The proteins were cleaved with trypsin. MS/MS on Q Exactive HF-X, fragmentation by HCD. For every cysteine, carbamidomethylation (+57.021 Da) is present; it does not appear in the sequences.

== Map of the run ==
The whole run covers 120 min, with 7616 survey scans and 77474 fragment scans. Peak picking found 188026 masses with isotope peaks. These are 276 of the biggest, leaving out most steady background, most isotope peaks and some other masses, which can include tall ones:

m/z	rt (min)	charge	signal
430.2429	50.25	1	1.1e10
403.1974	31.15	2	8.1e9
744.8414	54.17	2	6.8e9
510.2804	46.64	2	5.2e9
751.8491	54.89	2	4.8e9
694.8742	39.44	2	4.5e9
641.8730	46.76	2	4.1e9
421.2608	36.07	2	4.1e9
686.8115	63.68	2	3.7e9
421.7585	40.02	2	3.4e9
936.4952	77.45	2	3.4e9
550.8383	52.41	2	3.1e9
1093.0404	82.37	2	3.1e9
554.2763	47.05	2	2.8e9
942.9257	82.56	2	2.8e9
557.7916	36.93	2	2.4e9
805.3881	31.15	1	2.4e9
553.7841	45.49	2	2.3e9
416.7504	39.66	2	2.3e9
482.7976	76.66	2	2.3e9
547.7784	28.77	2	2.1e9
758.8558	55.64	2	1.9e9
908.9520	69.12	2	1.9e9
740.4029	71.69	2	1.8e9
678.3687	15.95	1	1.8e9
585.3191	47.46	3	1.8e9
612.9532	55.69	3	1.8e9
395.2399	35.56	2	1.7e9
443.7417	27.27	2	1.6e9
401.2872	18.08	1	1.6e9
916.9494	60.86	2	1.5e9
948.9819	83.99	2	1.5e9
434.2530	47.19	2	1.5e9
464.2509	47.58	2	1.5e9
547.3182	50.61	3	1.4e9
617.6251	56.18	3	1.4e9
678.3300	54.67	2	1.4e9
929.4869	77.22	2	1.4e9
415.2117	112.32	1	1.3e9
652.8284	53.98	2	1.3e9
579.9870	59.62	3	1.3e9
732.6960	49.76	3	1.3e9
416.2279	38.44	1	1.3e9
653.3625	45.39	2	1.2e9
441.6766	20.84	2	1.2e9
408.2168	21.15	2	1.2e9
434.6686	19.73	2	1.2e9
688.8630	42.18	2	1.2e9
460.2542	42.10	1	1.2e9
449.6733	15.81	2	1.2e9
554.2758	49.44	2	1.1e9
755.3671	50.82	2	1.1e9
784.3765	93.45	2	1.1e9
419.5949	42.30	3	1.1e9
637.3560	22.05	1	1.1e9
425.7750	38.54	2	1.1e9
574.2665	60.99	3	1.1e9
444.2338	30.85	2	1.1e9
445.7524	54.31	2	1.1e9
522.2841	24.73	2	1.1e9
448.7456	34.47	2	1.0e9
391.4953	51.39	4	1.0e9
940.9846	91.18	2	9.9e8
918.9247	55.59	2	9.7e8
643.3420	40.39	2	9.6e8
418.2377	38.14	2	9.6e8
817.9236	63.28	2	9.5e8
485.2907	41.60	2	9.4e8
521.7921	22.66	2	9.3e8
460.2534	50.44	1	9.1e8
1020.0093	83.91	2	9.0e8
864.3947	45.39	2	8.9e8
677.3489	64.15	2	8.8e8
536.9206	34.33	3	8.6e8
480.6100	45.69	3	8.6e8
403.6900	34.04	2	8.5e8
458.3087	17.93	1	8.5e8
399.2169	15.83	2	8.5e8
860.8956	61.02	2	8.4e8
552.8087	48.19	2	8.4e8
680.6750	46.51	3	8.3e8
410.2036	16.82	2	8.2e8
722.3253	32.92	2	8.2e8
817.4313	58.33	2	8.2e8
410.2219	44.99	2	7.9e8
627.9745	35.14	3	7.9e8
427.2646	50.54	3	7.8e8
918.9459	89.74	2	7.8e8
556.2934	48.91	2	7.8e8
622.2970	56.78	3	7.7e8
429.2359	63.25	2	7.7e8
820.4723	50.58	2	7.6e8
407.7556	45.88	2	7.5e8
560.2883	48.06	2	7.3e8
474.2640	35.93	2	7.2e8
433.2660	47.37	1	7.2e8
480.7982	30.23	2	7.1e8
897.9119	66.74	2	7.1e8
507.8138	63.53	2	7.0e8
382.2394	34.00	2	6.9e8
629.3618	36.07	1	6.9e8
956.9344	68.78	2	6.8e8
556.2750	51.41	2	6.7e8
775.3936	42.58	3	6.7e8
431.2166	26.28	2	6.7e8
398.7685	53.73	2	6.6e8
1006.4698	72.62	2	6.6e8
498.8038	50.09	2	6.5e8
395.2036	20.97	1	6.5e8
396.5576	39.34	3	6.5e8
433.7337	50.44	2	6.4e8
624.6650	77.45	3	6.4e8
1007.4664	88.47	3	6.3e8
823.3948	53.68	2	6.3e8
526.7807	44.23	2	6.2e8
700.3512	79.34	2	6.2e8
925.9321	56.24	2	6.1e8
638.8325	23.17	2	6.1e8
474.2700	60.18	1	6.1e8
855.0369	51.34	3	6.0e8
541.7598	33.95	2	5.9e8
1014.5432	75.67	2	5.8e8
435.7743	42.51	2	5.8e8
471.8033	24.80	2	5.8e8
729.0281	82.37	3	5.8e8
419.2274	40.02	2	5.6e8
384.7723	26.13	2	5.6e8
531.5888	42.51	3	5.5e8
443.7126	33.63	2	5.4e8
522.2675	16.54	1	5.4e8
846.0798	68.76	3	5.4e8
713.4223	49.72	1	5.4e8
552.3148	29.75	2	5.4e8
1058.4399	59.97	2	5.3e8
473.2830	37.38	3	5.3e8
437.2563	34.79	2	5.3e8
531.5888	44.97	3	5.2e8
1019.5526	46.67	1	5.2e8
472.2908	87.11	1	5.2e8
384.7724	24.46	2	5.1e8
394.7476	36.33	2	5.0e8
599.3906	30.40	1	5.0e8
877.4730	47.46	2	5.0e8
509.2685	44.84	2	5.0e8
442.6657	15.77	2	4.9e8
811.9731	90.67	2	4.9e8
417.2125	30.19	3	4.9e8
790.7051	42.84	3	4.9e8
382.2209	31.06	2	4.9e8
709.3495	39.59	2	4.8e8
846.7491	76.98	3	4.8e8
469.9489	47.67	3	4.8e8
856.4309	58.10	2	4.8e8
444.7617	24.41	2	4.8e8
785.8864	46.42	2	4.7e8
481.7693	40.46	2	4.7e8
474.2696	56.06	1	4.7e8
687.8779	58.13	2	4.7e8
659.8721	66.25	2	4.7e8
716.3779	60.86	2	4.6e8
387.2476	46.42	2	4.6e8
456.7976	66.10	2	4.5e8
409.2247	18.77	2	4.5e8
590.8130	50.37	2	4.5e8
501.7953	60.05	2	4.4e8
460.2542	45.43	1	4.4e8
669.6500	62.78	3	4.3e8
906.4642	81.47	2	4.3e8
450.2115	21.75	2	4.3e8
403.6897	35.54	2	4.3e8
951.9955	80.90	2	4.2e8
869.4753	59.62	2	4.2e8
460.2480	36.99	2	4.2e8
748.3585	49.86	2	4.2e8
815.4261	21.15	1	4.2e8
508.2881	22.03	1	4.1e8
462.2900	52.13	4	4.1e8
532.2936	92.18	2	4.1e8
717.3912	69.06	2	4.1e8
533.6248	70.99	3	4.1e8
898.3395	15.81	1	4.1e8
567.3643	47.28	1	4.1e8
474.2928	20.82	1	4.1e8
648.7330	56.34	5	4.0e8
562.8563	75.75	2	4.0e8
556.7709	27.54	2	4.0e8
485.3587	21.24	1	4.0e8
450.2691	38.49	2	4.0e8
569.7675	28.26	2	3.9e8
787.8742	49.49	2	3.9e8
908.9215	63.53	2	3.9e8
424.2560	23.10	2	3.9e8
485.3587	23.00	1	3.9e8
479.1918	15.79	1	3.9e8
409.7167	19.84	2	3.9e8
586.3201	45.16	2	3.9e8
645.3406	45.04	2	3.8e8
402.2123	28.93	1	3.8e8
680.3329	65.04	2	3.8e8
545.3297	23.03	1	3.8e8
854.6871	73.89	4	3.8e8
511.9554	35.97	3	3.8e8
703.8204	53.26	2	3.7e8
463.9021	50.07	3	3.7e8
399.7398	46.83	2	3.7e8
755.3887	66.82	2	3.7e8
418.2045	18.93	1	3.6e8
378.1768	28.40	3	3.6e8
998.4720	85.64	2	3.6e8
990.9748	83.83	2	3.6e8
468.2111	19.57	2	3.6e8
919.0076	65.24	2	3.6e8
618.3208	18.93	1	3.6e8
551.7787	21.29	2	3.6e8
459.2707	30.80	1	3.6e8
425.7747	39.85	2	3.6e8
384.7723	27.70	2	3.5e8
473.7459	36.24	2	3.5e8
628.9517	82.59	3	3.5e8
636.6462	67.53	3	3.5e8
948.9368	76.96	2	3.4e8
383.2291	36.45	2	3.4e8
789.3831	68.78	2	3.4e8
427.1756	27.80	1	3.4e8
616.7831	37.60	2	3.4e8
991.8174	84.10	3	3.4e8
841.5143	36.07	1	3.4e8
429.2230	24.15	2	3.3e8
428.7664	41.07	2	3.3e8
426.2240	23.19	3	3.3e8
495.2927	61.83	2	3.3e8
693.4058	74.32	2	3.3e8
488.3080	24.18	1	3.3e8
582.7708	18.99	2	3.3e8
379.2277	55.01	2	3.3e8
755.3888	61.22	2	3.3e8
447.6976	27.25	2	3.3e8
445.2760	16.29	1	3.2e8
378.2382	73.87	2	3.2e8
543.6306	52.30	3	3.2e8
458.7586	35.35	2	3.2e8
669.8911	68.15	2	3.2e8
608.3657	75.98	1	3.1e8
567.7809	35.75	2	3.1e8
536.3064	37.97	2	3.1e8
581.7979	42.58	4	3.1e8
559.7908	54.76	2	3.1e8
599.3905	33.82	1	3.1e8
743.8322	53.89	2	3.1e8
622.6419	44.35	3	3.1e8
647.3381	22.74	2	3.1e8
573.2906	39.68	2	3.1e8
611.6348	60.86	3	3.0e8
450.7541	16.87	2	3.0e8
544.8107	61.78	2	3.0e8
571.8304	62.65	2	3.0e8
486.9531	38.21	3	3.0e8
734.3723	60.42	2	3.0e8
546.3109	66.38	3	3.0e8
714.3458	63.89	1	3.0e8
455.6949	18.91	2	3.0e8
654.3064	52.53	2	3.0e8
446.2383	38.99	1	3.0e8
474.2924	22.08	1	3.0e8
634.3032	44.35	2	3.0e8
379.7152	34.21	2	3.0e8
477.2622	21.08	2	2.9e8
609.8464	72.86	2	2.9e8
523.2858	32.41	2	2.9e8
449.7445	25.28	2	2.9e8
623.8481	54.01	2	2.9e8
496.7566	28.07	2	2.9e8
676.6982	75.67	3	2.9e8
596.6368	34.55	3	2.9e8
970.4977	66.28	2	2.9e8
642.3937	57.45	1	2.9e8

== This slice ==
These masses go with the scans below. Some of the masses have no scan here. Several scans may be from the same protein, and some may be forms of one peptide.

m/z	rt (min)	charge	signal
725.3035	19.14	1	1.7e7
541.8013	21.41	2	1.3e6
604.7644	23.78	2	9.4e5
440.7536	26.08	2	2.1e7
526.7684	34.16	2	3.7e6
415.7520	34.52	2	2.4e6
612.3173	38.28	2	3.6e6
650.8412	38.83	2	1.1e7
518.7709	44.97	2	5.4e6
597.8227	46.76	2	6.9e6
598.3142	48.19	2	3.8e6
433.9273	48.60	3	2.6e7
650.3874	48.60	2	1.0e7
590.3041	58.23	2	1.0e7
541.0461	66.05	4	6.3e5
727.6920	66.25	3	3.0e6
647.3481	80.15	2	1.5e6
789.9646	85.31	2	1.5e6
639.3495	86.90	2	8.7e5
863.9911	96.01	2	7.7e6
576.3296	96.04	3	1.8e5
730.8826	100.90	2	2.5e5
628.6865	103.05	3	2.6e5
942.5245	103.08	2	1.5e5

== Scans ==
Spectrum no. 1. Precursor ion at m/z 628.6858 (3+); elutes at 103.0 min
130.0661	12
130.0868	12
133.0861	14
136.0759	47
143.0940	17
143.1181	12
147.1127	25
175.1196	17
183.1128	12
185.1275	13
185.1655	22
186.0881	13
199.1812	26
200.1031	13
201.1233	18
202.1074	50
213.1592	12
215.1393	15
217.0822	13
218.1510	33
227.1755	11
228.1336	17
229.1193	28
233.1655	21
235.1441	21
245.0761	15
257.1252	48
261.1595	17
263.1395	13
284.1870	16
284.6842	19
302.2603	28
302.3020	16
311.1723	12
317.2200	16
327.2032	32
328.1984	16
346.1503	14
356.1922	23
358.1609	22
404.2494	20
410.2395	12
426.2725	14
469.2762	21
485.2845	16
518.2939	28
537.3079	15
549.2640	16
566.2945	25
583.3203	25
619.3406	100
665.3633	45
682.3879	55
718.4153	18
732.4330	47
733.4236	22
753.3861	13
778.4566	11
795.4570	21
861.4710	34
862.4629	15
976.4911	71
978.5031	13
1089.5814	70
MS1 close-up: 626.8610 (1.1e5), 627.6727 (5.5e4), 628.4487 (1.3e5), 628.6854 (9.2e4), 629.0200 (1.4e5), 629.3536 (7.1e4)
Peptide matches:
#1 AGQVLNVILDEITNSVAK (confidence 0.99)
Annotation: y1 (147.11), y2 (218.15), y3 (317.22), y4 (404.25), y5 (518.29), y6 (619.34), y7 (732.43), y8 (861.47), y9 (976.49), y10 (1089.58), b3 (257.13), b4 (356.19), b5 (469.28), b6 (583.32), b7 (682.39), y1-17 (130.09), y2-17 (201.12), b6-17 (566.29), b7-17 (665.36), b8-17 (778.46), a4 (328.20), internal-VL-28 (185.17), internal-GQ (186.09), internal-IL-28 (199.18), internal-VL (213.16), internal-IT (215.14), internal-DE-28 (217.08), internal-IL (227.18), internal-QV (228.13), internal-LD (229.12), internal-DE (245.08), internal-VLN (327.20), internal-LDE (358.16), internal-VLNV (426.27)

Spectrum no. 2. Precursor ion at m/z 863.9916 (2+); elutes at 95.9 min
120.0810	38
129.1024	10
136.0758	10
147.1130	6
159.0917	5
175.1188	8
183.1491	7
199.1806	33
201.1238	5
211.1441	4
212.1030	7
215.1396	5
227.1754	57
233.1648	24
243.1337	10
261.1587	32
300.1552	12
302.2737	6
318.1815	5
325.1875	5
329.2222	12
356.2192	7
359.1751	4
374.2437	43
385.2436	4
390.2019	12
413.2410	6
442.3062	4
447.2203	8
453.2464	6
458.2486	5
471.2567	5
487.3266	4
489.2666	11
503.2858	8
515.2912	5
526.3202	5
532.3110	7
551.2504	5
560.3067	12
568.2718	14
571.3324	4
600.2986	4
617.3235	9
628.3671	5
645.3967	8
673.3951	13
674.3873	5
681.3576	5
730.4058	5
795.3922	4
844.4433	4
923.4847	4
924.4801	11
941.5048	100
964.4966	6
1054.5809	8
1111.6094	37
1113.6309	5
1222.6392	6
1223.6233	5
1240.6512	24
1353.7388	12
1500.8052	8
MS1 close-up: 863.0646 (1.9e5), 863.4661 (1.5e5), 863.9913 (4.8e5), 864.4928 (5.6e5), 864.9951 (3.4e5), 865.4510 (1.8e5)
Peptide matches:
#1 ILFLEGLPNLQDLNK (confidence 0.99)
Annotation: y1 (147.11), y2 (261.16), y4 (489.27), y5 (617.32), y6 (730.41), y7 (844.44), y8 (941.50), y8^2+ (471.26), y9 (1054.58), y10 (1111.61), y11 (1240.65), y13 (1500.81), b2 (227.18), b3 (374.24), b4 (487.33), b6 (673.40), b12 (1353.74), y1-18 (129.10), y5-17 (600.30), y8-18 (923.48), y8-17 (924.48), y11-18 (1222.64), y11-17 (1223.62), a2 (199.18), a6 (645.40), internal-LP-28 (183.15), internal-LP (211.14), internal-PN (212.10), internal-LE-28 (215.14), internal-LE (243.13), internal-LEG (300.16), internal-LPN (325.19), internal-FLE (390.20), internal-LEGL (413.24), internal-FLEG (447.22), internal-PNLQ (453.25), internal-LFLE (503.29), internal-PNLQD (568.27), internal-PNLQDL (681.36), imm F (120.08)

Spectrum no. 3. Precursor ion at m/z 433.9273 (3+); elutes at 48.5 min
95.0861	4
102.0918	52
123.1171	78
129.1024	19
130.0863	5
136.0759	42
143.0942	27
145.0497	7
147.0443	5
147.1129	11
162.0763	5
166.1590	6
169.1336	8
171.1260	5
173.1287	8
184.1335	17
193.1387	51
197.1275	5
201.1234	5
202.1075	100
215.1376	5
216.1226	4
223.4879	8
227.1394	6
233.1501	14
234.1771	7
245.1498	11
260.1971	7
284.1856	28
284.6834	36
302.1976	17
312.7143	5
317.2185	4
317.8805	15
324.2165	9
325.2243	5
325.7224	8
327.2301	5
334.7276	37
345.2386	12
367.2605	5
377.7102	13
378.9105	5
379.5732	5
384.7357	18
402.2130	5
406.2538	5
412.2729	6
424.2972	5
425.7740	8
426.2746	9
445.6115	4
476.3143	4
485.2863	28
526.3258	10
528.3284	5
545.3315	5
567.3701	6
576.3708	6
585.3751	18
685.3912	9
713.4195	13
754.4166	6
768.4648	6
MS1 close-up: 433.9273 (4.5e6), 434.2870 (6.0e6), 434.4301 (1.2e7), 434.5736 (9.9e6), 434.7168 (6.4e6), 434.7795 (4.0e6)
Peptide matches:
#1 YPVKVPAGVEIK (confidence 0.90)
Annotation: y1 (147.11), y2 (260.20), y5 (545.33), y7 (713.42), y11^3+ (379.57), y1-18 (129.10), y1-17 (130.09), imm Y (136.08)

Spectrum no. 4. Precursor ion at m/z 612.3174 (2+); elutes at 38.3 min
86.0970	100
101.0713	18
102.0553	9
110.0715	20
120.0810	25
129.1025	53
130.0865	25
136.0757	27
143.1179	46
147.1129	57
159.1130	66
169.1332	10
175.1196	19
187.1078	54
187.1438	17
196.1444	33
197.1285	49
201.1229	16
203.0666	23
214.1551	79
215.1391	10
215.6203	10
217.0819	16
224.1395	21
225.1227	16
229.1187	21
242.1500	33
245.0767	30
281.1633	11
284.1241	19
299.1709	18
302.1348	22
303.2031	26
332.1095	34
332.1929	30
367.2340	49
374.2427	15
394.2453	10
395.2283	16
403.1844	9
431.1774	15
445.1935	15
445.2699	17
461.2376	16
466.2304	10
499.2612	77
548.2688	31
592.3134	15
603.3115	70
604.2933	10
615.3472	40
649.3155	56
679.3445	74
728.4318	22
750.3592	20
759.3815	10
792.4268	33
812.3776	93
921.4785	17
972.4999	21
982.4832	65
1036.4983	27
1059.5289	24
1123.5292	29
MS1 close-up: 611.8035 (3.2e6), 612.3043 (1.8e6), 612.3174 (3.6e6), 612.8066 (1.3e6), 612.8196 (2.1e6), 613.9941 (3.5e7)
Peptide matches:
#1 QLGIYTSEGQK (confidence 0.99)
Annotation: y1 (147.11), y3 (332.19), y4 (461.24), y5 (548.27), y6 (649.32), y7 (812.38), y9 (982.48), b2 (242.15), b3 (299.17), y1-18 (129.10), y1-17 (130.09), b2-18 (224.14), b2-17 (225.12), b3-18 (281.16), b4-18 (394.25), b4-17 (395.23), a1 (101.07), a2 (214.16), prec-18^2+ (603.31), internal-SE (217.08), imm L/I (86.10), imm E (102.06), imm Y (136.08)

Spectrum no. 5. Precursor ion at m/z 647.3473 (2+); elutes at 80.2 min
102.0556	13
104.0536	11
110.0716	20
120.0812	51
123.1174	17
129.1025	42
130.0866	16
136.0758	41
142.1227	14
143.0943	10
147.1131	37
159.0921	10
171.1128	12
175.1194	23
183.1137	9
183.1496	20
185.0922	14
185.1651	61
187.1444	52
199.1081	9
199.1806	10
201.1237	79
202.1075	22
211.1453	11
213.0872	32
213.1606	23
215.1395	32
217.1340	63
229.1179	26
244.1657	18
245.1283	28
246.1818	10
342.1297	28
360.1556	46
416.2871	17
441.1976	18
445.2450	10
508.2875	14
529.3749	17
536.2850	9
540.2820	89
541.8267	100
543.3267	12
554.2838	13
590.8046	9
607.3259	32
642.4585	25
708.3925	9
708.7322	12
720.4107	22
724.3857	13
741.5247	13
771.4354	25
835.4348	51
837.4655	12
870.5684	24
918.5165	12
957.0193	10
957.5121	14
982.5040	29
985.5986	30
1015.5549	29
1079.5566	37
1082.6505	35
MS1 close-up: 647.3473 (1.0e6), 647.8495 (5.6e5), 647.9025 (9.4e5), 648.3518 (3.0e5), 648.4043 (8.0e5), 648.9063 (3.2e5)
Peptide matches:
#1 ITPFDIAM[Oxidation]LTR (confidence 0.99)
Annotation: y1 (175.12), y4 (536.29), y5 (607.33), y6 (720.41), y7 (835.43), y8 (982.50), y9 (1079.56), y9^2+ (540.28), y10^2+ (590.80), b2 (215.14), y5-64 (543.33), y7-64 (771.44), y9-64 (1015.55), a2 (187.14), internal-PFD (360.16), internal-IAM[Oxidation]L (445.25), imm M (104.05), imm F (120.08)
Another precursor seems to contribute: LVPDEVIIGIVK (2+, m/z 647.90): y1 (147.11), b2 (213.16), y2 (246.18), y4 (416.29), y5 (529.37), b5 (554.28), y6 (642.46), y7 (741.52), y8 (870.57), y9 (985.60), y10 (1082.65)

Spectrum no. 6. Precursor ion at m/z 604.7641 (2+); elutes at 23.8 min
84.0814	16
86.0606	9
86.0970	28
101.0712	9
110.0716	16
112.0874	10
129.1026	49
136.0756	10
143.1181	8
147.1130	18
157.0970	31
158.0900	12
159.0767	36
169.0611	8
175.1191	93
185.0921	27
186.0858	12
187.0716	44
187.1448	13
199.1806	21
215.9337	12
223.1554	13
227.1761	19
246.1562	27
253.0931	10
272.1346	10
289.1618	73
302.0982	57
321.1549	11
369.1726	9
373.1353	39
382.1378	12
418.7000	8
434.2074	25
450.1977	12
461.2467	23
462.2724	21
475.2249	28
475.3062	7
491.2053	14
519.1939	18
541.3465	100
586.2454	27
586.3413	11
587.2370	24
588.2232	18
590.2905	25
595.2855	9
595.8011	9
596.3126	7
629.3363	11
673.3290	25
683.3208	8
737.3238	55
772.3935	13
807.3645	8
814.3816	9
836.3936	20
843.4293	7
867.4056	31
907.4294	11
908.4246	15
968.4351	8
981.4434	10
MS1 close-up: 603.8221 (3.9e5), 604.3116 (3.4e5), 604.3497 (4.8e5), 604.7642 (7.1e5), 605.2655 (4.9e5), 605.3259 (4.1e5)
Peptide matches:
#1 DADAVM[Oxidation]EGTQR (confidence 0.99)
Annotation: y1 (175.12), y4 (461.25), y5 (590.29), y6 (737.32), y7 (836.39), y7^2+ (418.70), y8 (907.43), b2 (187.07), b3 (302.10), b4 (373.14), y1-17 (158.09), y6-64 (673.33), y7-64 (772.39), y8-64 (843.43), b2-18 (169.06), a2 (159.08), imm Q (101.07), imm R-17 (112.09)

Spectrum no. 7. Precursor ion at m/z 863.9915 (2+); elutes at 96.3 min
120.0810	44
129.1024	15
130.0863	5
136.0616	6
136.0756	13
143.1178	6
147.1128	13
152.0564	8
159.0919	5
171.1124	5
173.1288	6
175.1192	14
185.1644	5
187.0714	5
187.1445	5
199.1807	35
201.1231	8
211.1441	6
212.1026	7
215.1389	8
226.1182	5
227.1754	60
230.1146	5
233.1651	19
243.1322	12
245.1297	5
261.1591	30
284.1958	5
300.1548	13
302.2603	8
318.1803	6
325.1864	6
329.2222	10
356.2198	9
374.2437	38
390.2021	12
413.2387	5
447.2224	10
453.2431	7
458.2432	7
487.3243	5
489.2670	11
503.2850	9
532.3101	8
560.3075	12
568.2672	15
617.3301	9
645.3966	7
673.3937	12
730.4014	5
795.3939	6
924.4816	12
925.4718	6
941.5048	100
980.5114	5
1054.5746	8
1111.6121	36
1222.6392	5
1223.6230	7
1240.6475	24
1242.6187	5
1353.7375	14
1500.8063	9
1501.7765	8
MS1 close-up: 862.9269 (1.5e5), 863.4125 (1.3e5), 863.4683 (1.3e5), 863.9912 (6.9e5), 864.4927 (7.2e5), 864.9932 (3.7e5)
The same precursor as scan 2 and at about the same time. The peaks in common include scan 2's y4, y5, y6, y8, y9, y10, y11 and y13.
Peptide matches:
#1 ILFLEGLPNLQDLNK (confidence 0.99)
Annotation: y1 (147.11), y2 (261.16), y4 (489.27), y5 (617.33), y6 (730.40), y8 (941.50), y9 (1054.57), y10 (1111.61), y11 (1240.65), y13 (1500.81), b2 (227.18), b3 (374.24), b4 (487.32), b6 (673.39), b12 (1353.74), y1-18 (129.10), y1-17 (130.09), y8-17 (924.48), y11-18 (1222.64), y11-17 (1223.62), a2 (199.18), a6 (645.40), internal-GL-28 (143.12), internal-GL (171.11), internal-EG (187.07), internal-LP (211.14), internal-PN (212.10), internal-LE-28 (215.14), internal-LE (243.13), internal-LEG (300.15), internal-LPN (325.19), internal-FLE (390.20), internal-LEGL (413.24), internal-FLEG (447.22), internal-PNLQ (453.24), internal-LFLE (503.29), imm F (120.08)

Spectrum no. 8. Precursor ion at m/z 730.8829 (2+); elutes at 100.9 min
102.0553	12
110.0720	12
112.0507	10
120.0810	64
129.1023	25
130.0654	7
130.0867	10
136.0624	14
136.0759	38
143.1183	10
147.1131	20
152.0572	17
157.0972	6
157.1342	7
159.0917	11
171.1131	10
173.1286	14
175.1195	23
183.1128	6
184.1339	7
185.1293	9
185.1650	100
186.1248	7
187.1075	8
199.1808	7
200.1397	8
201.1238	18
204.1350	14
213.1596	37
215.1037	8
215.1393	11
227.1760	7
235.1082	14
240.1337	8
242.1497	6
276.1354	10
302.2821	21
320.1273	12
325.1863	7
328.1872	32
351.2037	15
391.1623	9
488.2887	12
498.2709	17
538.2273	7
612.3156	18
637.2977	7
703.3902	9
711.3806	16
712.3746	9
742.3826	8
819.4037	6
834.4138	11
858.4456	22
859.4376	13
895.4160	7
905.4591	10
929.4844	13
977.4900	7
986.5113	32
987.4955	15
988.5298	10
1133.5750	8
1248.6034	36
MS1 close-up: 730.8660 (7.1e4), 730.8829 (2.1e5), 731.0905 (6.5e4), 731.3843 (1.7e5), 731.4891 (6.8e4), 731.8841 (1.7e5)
Peptide matches:
#1 IVDFGAFVNFFGK (confidence 0.99)
Annotation: y1 (147.11), y2 (204.14), y3 (351.20), y4 (498.27), y5 (612.32), y6 (711.38), y7 (858.45), y8 (929.48), y9 (986.51), y10 (1133.58), y11 (1248.60), b2 (213.16), b3 (328.19), y1-18 (129.10), y1-17 (130.09), y2-18 (186.12), y2-17 (187.11), a2 (185.17), internal-VD (215.10), internal-FGA (276.14), internal-DFGA (391.16), imm F (120.08)

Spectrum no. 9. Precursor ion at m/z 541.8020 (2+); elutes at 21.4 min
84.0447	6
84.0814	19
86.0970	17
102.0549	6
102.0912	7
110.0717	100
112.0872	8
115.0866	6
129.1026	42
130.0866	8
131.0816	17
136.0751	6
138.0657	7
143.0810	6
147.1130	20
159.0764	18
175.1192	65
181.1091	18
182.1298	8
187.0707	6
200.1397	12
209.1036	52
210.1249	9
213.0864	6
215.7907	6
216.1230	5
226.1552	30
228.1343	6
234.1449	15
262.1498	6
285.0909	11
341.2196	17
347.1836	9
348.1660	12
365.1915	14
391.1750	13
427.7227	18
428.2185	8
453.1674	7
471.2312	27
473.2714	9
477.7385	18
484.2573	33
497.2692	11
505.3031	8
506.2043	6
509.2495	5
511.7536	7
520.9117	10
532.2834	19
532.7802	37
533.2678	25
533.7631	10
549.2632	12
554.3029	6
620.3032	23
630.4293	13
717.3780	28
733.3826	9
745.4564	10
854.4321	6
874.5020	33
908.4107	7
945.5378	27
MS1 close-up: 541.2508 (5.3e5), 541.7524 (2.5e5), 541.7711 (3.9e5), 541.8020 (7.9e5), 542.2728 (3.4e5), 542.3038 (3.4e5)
Peptide matches:
#1 HAEDKILTR (confidence 0.55)
#2 HEADKILTR (confidence 0.15)
#3 HAVTKNSTPK (confidence 0.05)
#4 something unlisted (confidence 0.25)
Annotation (top candidate): y1 (175.12), y5 (630.43), y6 (745.46), y7 (874.50), y8 (945.54), y8^2+ (473.27), b2 (209.10), a2 (181.11), imm E-18 (84.04), imm K-17 (84.08), imm L/I (86.10), imm E (102.05), imm H (110.07), imm R-17 (112.09)

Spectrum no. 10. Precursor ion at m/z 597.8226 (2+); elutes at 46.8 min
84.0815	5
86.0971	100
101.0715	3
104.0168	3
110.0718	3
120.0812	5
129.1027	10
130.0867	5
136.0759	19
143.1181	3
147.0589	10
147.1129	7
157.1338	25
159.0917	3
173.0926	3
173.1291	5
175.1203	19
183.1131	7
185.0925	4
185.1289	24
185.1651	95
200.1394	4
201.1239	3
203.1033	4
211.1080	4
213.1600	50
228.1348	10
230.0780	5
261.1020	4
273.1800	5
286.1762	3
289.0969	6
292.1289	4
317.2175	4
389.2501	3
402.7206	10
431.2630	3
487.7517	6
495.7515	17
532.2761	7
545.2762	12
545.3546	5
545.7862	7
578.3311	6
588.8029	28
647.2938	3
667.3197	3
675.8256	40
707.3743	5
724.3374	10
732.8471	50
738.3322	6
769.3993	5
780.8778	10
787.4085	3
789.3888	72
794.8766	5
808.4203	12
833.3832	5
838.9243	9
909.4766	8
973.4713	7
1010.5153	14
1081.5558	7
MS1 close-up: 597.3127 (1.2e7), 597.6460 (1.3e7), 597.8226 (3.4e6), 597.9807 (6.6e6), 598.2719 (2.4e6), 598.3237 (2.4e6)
Peptide matches:
#1 IATTTEFNGLK (confidence 0.99)
Annotation: y1 (147.11), y3 (317.22), y4 (431.26), y5 (578.33), y6 (707.37), y7 (808.42), y8 (909.48), y9 (1010.52), y10 (1081.56), b2 (185.13), b3 (286.18), y1-18 (129.10), y1-17 (130.09), y10-18^2+ (532.28), a2 (157.13), imm K-17 (84.08), imm L/I (86.10), imm F (120.08)

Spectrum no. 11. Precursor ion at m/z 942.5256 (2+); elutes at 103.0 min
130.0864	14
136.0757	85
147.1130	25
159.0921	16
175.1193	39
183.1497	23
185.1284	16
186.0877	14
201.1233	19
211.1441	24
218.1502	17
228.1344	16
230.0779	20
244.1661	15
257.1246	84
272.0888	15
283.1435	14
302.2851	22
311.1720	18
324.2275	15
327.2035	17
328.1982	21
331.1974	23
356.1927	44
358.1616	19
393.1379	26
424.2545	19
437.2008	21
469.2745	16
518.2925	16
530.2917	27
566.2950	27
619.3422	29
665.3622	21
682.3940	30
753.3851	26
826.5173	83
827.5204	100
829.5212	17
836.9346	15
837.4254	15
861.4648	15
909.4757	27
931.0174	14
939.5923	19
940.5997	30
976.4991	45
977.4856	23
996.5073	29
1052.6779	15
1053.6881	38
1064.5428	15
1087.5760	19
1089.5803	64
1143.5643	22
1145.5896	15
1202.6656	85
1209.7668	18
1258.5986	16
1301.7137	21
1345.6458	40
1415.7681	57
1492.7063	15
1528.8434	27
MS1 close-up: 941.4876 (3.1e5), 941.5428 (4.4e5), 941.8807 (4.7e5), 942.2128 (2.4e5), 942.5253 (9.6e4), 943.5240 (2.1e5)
The same neutral mass as scan 1, at another charge and at about the same time. Recurring here: scan 1's b7, y1, y2, y5, y6, y8, y9 and y10.
Peptide matches:
#1 AGQVLNVILDEITNSVAK (confidence 0.99)
Annotation: y1 (147.11), y2 (218.15), y5 (518.29), y6 (619.34), y8 (861.46), y9 (976.50), y10 (1089.58), y11 (1202.67), y13 (1415.77), y14 (1528.84), b3 (257.12), b4 (356.19), b5 (469.27), b7 (682.39), y1-17 (130.09), y2-17 (201.12), b6-17 (566.30), b7-17 (665.36), a4 (328.20), internal-VLN (327.20), internal-LDE (358.16)

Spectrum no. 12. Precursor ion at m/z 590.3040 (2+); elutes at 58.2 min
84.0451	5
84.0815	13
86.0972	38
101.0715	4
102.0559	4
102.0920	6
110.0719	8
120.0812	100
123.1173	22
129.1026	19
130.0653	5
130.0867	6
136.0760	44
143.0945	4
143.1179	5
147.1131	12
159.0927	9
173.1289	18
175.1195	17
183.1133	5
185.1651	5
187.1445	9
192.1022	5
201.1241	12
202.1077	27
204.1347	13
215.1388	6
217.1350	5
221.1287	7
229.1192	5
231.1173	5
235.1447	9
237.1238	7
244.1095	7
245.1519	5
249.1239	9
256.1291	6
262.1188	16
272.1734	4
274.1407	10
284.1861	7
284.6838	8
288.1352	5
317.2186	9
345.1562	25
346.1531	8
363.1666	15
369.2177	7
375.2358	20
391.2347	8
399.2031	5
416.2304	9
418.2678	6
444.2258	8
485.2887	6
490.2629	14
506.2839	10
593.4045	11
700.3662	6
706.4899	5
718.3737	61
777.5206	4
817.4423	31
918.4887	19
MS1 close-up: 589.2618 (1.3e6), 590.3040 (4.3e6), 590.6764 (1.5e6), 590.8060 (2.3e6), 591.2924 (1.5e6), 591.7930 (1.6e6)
Peptide matches: no confident match

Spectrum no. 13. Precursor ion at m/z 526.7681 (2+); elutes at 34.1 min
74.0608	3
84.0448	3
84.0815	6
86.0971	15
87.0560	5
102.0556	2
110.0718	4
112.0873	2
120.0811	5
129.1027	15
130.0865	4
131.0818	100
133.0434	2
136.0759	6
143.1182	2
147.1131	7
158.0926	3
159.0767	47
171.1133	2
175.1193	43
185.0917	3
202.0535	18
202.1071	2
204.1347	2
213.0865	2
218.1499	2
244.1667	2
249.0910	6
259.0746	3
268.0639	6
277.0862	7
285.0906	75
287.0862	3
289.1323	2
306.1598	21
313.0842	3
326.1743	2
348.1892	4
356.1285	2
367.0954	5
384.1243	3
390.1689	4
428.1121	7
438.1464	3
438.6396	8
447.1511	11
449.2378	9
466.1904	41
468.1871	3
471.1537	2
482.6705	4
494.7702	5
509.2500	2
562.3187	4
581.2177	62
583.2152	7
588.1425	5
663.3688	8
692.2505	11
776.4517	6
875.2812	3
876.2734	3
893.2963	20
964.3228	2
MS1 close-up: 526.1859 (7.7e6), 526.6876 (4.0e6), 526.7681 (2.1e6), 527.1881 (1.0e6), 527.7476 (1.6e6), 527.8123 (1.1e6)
Peptide matches:
#1 M[Oxidation]ELTITGSGK (confidence 0.90)
Annotation: y1 (147.11), y2 (204.13), y4 (348.19), y5 (449.24), y6 (562.32), y7 (663.37), y8 (776.45), b2 (277.09), b3 (390.17), y1-18 (129.10), y1-17 (130.09), b2-64 (213.09), b2-18 (259.07), b3-64 (326.17), a2 (249.09), prec-64^2+ (494.77), imm T (74.06), imm E-18 (84.04), imm K-17 (84.08), imm L/I (86.10), imm E (102.06)

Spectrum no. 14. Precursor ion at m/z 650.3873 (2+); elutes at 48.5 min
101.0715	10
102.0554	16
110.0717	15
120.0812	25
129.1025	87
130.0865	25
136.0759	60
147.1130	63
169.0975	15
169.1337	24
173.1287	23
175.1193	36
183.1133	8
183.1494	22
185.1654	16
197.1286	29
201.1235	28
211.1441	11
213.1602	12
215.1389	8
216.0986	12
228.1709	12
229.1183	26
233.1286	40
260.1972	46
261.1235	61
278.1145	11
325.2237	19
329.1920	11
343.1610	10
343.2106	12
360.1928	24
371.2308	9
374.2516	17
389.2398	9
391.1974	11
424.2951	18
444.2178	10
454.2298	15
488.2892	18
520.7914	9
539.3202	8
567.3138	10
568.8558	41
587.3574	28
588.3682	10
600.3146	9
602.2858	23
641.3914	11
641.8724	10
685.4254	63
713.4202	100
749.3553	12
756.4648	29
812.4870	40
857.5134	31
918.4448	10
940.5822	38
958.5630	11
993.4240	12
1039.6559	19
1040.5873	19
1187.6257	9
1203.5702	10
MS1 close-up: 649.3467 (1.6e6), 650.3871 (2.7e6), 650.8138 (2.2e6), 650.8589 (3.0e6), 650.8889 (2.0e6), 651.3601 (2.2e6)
The same neutral mass as scan 3, in a different charge state and at about the same time. The peaks in common include that scan's y1, y2 and y7.
Peptide matches:
#1 YPVKVPAGVEIK (confidence 0.99)
Annotation: y1 (147.11), y2 (260.20), y3 (389.24), y7 (713.42), y8 (812.49), y9 (940.58), y10 (1039.66), y11^2+ (568.86), b2 (261.12), b3 (360.19), b4 (488.29), b5 (587.36), b10 (1040.59), b10^2+ (520.79), y1-18 (129.10), y1-17 (130.09), y3-18 (371.23), a2 (233.13), prec-17^2+ (641.87), internal-PA (169.10), internal-PV-28 (169.13), internal-PV (197.13), internal-VE-28 (201.12), internal-VK (228.17), internal-VE (229.12), internal-PVK (325.22), internal-PVKV (424.30), internal-PAGVE (454.23), internal-PAGVEI (567.31), imm E (102.06), imm Y (136.08)

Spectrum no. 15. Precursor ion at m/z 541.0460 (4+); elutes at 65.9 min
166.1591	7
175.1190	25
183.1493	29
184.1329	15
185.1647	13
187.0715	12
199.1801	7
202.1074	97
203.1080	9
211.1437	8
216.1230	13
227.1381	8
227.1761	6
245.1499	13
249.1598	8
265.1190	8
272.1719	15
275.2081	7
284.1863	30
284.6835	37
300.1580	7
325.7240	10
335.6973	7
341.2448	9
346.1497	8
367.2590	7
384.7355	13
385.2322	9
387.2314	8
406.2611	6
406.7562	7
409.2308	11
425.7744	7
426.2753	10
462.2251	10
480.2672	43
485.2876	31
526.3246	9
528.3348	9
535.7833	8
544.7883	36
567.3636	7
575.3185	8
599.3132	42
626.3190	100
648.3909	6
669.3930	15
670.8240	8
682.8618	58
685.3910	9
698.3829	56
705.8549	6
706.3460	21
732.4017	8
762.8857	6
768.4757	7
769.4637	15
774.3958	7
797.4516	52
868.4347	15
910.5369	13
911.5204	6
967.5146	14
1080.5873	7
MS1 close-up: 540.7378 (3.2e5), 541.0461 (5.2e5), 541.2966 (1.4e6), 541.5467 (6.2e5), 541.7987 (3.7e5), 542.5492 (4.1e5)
Peptide matches:
#1 VLRDN[Deamidated]VVIYEGELESLRR (confidence 0.85)
#2 something unlisted (confidence 0.15)
Annotation: y1 (175.12), y6^2+ (387.23), y8^2+ (480.27), y9^2+ (544.79), y10^2+ (626.32), y11^2+ (682.86), y12^2+ (732.40), b5 (599.31), b5^2+ (300.16), b6 (698.38), b7 (797.45), b8 (910.54), y9-18^2+ (535.78), a2 (185.16), internal-EG (187.07)

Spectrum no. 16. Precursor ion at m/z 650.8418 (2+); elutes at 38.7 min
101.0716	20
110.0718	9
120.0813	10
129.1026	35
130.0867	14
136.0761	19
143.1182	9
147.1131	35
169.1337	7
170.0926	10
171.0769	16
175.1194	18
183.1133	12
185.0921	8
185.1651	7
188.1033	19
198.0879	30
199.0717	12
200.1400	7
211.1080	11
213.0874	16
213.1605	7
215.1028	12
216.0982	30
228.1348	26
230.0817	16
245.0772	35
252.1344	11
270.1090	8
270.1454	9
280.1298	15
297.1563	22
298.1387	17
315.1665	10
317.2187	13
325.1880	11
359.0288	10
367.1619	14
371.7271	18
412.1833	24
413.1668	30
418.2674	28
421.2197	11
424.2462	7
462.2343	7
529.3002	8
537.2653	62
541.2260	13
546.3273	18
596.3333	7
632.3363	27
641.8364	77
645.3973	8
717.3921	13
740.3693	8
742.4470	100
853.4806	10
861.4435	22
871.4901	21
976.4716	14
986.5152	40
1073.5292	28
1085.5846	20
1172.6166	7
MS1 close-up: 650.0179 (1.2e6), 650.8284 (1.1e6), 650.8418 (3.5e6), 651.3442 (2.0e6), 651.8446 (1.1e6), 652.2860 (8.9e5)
Peptide matches:
#1 QSVDEPVQTGLK (confidence 0.99)
Annotation: y1 (147.11), y3 (317.22), y4 (418.27), y5 (546.33), y6 (645.40), y7 (742.45), y7^2+ (371.73), y8 (871.49), y9 (986.52), y10 (1085.58), y11 (1172.62), b2 (216.10), b3 (315.17), y1-18 (129.10), y1-17 (130.09), y5-17 (529.30), y8-18 (853.48), b2-18 (198.09), b2-17 (199.07), b3-18 (297.16), b3-17 (298.14), b4-18 (412.18), b4-17 (413.17), b5-18 (541.23), a1 (101.07), a2 (188.10), prec-18^2+ (641.84), internal-VQ-28 (200.14), internal-VD (215.10), internal-VQ (228.13), internal-DE (245.08), internal-PVQ (325.19)

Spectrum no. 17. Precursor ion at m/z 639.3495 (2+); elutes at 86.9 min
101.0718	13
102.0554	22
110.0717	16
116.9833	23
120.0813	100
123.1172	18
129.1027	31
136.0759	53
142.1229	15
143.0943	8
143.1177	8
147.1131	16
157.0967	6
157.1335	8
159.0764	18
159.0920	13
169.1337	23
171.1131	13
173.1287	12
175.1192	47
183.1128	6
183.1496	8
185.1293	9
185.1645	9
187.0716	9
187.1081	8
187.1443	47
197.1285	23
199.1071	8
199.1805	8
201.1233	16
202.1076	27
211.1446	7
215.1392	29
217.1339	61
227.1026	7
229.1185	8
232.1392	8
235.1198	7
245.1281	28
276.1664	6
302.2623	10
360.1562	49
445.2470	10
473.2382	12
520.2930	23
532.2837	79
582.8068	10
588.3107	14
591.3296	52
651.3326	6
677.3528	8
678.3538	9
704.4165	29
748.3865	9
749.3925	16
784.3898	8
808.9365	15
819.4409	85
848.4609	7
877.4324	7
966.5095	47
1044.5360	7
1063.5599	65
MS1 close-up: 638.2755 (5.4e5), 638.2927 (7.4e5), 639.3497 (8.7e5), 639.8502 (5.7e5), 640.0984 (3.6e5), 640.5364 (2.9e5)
Against scan 5, this peptide measures about 16.00 Da lighter. The peaks in common include that scan's b2 and y1. Shifted by that mass: scan 5's y4 to 520.29, y5 to 591.33, y6 to 704.42, y7 to 819.44, y8 to 966.51.
Peptide matches:
#1 ITPFDIAMLTR (confidence 0.99)
Annotation: y1 (175.12), y2 (276.17), y4 (520.29), y5 (591.33), y6 (704.42), y7 (819.44), y8 (966.51), y9 (1063.56), y9^2+ (532.28), y10^2+ (582.81), b2 (215.14), b2-18 (197.13), a2 (187.14), internal-IA-28 (157.13), internal-TP-28 (171.11), internal-IA (185.13), internal-TP (199.11), internal-DI-28 (201.12), internal-PF-28 (217.13), internal-DI (229.12), internal-PF (245.13), internal-PFD (360.16), internal-PFDI (473.24), imm F (120.08)

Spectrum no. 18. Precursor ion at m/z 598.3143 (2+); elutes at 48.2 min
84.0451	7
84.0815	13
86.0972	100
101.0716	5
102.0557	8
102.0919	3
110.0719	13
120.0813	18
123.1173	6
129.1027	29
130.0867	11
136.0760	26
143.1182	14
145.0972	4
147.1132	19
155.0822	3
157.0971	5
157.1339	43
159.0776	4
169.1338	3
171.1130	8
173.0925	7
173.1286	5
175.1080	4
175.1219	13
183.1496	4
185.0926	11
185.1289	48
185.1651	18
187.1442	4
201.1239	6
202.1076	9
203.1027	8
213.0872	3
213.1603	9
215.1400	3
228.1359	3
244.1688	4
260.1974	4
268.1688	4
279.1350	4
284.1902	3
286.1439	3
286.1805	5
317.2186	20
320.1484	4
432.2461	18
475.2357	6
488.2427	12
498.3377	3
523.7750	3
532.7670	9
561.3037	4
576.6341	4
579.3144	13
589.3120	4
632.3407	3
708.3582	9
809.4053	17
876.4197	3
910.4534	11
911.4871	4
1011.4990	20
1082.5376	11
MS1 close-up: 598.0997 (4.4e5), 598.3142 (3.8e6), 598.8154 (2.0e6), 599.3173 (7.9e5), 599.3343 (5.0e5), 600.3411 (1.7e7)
Compared with scan 10, the neutral mass is about 0.98 Da heavier. The peaks in common include scan 10's b2, b3, y1 and y3. Shifted by that mass: that scan's y4 to 432.25, y5 to 579.31, y6 to 708.36, y7 to 809.41, y8 to 910.45.
Peptide matches:
#1 IATTTEFN[Deamidated]GLK (confidence 0.99)
Annotation: y1 (147.11), y2 (260.20), y3 (317.22), y4 (432.25), y5 (579.31), y6 (708.36), y7 (809.41), y8 (910.45), y9 (1011.50), y10 (1082.54), b2 (185.13), b3 (286.18), y1-18 (129.10), y1-17 (130.09), y10-18^2+ (532.77), b3-18 (268.17), a2 (157.13), prec-18^2+ (589.31), internal-GL-28 (143.12), internal-AT-28 (145.10), internal-AT-18 (155.08), internal-GL (171.11), internal-AT (173.09), internal-TT-28 (175.11), internal-TT-18 (185.09), internal-TT (203.10), imm E-18 (84.05), imm K-17 (84.08), imm L/I (86.10), imm E (102.06), imm F (120.08)

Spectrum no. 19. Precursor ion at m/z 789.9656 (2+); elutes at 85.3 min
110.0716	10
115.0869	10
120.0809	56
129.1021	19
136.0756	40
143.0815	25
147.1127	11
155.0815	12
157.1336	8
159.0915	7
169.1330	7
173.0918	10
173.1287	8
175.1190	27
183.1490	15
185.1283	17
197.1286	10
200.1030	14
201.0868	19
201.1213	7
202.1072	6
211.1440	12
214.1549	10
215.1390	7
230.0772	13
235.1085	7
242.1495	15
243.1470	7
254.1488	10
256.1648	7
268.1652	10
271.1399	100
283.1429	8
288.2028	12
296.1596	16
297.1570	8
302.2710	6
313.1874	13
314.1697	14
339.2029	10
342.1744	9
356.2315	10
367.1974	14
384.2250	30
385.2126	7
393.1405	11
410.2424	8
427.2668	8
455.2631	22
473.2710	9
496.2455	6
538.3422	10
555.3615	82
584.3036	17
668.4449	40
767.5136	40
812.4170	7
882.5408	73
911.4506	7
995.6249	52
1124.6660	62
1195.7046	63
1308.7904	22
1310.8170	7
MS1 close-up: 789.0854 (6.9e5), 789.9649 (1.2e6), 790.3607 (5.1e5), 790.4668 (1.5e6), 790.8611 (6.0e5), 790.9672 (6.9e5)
Peptide matches:
#1 AAQLAELDVIPAVIR (confidence 0.99)
Annotation: y1 (175.12), y2 (288.20), y5 (555.36), y6 (668.44), y7 (767.51), y8 (882.54), y9 (995.62), y10 (1124.67), y11 (1195.70), y12 (1308.79), b2 (143.08), b3 (271.14), b4 (384.23), b5 (455.26), b6 (584.30), b8 (812.42), b4-17 (367.20), a2 (115.09), a3 (243.15), a4 (356.23), a5 (427.27), internal-LA-28 (157.13), internal-AE-28 (173.09), internal-IP-28 (183.15), internal-LA (185.13), internal-AQ (200.10), internal-AE (201.09), internal-IP (211.14), internal-QL-28 (214.15), internal-QL (242.15), internal-PAV (268.17), internal-LAE-18 (296.16), internal-AQL (313.19), internal-LAE (314.17)

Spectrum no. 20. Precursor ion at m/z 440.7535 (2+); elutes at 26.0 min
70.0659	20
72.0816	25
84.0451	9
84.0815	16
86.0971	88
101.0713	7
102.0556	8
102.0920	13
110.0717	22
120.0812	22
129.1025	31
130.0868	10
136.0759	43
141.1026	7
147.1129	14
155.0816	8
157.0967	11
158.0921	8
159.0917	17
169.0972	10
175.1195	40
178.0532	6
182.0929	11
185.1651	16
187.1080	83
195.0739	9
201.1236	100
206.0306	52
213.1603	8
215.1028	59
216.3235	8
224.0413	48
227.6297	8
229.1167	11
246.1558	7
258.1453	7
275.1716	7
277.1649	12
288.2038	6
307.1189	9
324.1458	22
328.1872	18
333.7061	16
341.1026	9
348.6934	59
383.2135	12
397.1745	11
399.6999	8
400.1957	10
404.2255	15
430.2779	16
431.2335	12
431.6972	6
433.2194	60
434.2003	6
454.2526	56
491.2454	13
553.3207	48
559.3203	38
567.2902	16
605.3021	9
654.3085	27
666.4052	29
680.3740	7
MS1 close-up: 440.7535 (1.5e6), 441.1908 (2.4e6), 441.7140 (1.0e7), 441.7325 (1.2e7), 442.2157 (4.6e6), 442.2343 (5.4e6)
Peptide matches:
#1 DVLVAHAR (confidence 0.99)
Annotation: y1 (175.12), y2 (246.16), y3 (383.21), y4 (454.25), y4^2+ (227.63), y5 (553.32), y5^2+ (277.16), y6 (666.41), y6^2+ (333.71), b2 (215.10), b3 (328.19), y1-17 (158.09), a2 (187.11), imm V (72.08), imm L/I (86.10), imm H (110.07)

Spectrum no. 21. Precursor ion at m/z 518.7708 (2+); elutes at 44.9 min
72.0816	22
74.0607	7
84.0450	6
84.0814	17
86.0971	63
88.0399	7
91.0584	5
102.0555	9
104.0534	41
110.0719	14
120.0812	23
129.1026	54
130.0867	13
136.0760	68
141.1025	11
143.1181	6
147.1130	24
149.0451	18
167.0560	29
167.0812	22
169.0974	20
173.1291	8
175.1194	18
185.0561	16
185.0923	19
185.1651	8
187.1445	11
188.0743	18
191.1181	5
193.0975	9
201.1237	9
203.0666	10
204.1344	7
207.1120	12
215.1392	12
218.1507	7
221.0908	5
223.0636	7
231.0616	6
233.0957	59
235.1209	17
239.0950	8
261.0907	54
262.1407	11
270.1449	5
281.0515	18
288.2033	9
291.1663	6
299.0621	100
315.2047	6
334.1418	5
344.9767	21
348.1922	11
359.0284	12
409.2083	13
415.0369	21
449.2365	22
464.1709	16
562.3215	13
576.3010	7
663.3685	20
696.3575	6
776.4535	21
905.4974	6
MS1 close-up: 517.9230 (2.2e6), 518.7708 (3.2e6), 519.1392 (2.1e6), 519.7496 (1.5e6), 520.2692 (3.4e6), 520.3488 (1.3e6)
Against scan 13, this peptide measures about 15.99 Da lighter. Shared peaks include scan 13's y1, y2, y4, y5, y6, y7 and y8. Shifted by that mass: that scan's b2 to 261.09.
Peptide matches:
#1 MELTITGSGK (confidence 0.99)
Annotation: y1 (147.11), y2 (204.13), y3 (291.17), y4 (348.19), y5 (449.24), y6 (562.32), y7 (663.37), y8 (776.45), y9 (905.50), b2 (261.09), y1-18 (129.10), y1-17 (130.09), a2 (233.10), imm T (74.06), imm E-18 (84.05), imm K-17 (84.08), imm L/I (86.10), imm E (102.06), imm M (104.05)

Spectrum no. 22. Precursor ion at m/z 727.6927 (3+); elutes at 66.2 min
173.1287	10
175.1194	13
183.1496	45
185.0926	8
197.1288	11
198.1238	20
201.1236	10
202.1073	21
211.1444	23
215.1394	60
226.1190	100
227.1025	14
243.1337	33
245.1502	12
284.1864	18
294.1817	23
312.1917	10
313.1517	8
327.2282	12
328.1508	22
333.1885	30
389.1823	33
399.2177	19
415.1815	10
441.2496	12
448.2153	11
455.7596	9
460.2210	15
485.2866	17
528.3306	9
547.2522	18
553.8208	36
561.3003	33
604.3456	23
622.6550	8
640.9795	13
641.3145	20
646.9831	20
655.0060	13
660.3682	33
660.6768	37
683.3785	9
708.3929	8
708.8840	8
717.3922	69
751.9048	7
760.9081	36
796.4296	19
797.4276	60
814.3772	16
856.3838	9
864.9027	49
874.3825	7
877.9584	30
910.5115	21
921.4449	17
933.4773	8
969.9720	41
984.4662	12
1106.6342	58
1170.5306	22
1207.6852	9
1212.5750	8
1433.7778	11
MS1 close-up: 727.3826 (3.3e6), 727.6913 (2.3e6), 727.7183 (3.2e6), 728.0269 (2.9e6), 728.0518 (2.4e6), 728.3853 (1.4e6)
Peptide matches:
#1 IEPLTAEEKGEGEDEIFFK (confidence 0.99)
Annotation: y2 (294.18), y3 (441.25), y5 (683.38), y8 (984.47), y10 (1170.53), y15^2+ (864.90), y16^2+ (921.44), y17^2+ (969.97), y17^3+ (646.98), b2 (243.13), b15^2+ (814.38), y5-18^2+ (333.19), y15-17^2+ (856.38), a2 (215.14), a3 (312.19), internal-PLTAEE (641.31)
Another precursor seems to contribute: ISPQYASPETPVIHVLDASR (3+, m/z 727.38): y1 (175.12), b2 (201.12), y4 (448.22), y5 (561.30), y6 (660.37), y7 (797.43), y8 (910.51), y10 (1106.63), y11 (1207.69), y13 (1433.78)

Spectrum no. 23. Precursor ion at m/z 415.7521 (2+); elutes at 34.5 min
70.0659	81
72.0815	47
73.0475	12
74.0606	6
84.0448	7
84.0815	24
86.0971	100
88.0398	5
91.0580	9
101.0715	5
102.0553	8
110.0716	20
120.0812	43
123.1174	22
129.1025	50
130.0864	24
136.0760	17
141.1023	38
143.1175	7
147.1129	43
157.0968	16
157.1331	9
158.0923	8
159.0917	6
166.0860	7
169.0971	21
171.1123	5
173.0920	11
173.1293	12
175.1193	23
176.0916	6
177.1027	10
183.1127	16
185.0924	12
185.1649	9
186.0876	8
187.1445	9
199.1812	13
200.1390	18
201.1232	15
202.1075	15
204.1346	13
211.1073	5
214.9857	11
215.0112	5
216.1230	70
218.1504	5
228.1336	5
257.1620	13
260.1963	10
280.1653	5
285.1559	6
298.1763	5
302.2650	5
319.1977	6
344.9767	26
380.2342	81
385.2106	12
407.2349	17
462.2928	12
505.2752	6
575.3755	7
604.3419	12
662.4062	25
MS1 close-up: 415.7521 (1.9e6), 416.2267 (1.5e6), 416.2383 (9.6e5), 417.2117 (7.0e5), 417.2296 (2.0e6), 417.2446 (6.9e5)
Peptide matches:
#1 APSITTIK (confidence 0.99)
Annotation: y1 (147.11), y2 (260.20), y4 (462.29), y5 (575.38), y6 (662.41), y7^2+ (380.23), b2 (169.10), y1-18 (129.10), y1-17 (130.09), a2 (141.10), a3 (228.13), prec-17^2+ (407.23), internal-PSI-18 (280.17), internal-PSI (298.18), imm P (70.07), imm T (74.06), imm K-17 (84.08), imm L/I (86.10)

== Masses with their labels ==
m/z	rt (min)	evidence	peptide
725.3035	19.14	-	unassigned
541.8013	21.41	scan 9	HAEDKILTR (uncertain)
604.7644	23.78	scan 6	DADAVM[Oxidation]EGTQR
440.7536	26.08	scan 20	DVLVAHAR
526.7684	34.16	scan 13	M[Oxidation]ELTITGSGK
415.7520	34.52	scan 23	APSITTIK
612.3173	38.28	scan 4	QLGIYTSEGQK
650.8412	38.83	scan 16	QSVDEPVQTGLK
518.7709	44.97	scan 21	MELTITGSGK
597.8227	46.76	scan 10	IATTTEFNGLK
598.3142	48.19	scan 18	IATTTEFN[Deamidated]GLK
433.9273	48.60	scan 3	YPVKVPAGVEIK
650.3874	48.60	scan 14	YPVKVPAGVEIK
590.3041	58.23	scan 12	unassigned
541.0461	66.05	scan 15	VLRDN[Deamidated]VVIYEGELESLRR
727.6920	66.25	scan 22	IEPLTAEEKGEGEDEIFFK
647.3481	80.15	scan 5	ITPFDIAM[Oxidation]LTR
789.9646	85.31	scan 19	AAQLAELDVIPAVIR
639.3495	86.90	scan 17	ITPFDIAMLTR
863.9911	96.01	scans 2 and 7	ILFLEGLPNLQDLNK
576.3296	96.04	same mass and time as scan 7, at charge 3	ILFLEGLPNLQDLNK
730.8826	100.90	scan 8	IVDFGAFVNFFGK
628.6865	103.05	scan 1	AGQVLNVILDEITNSVAK
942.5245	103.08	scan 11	AGQVLNVILDEITNSVAK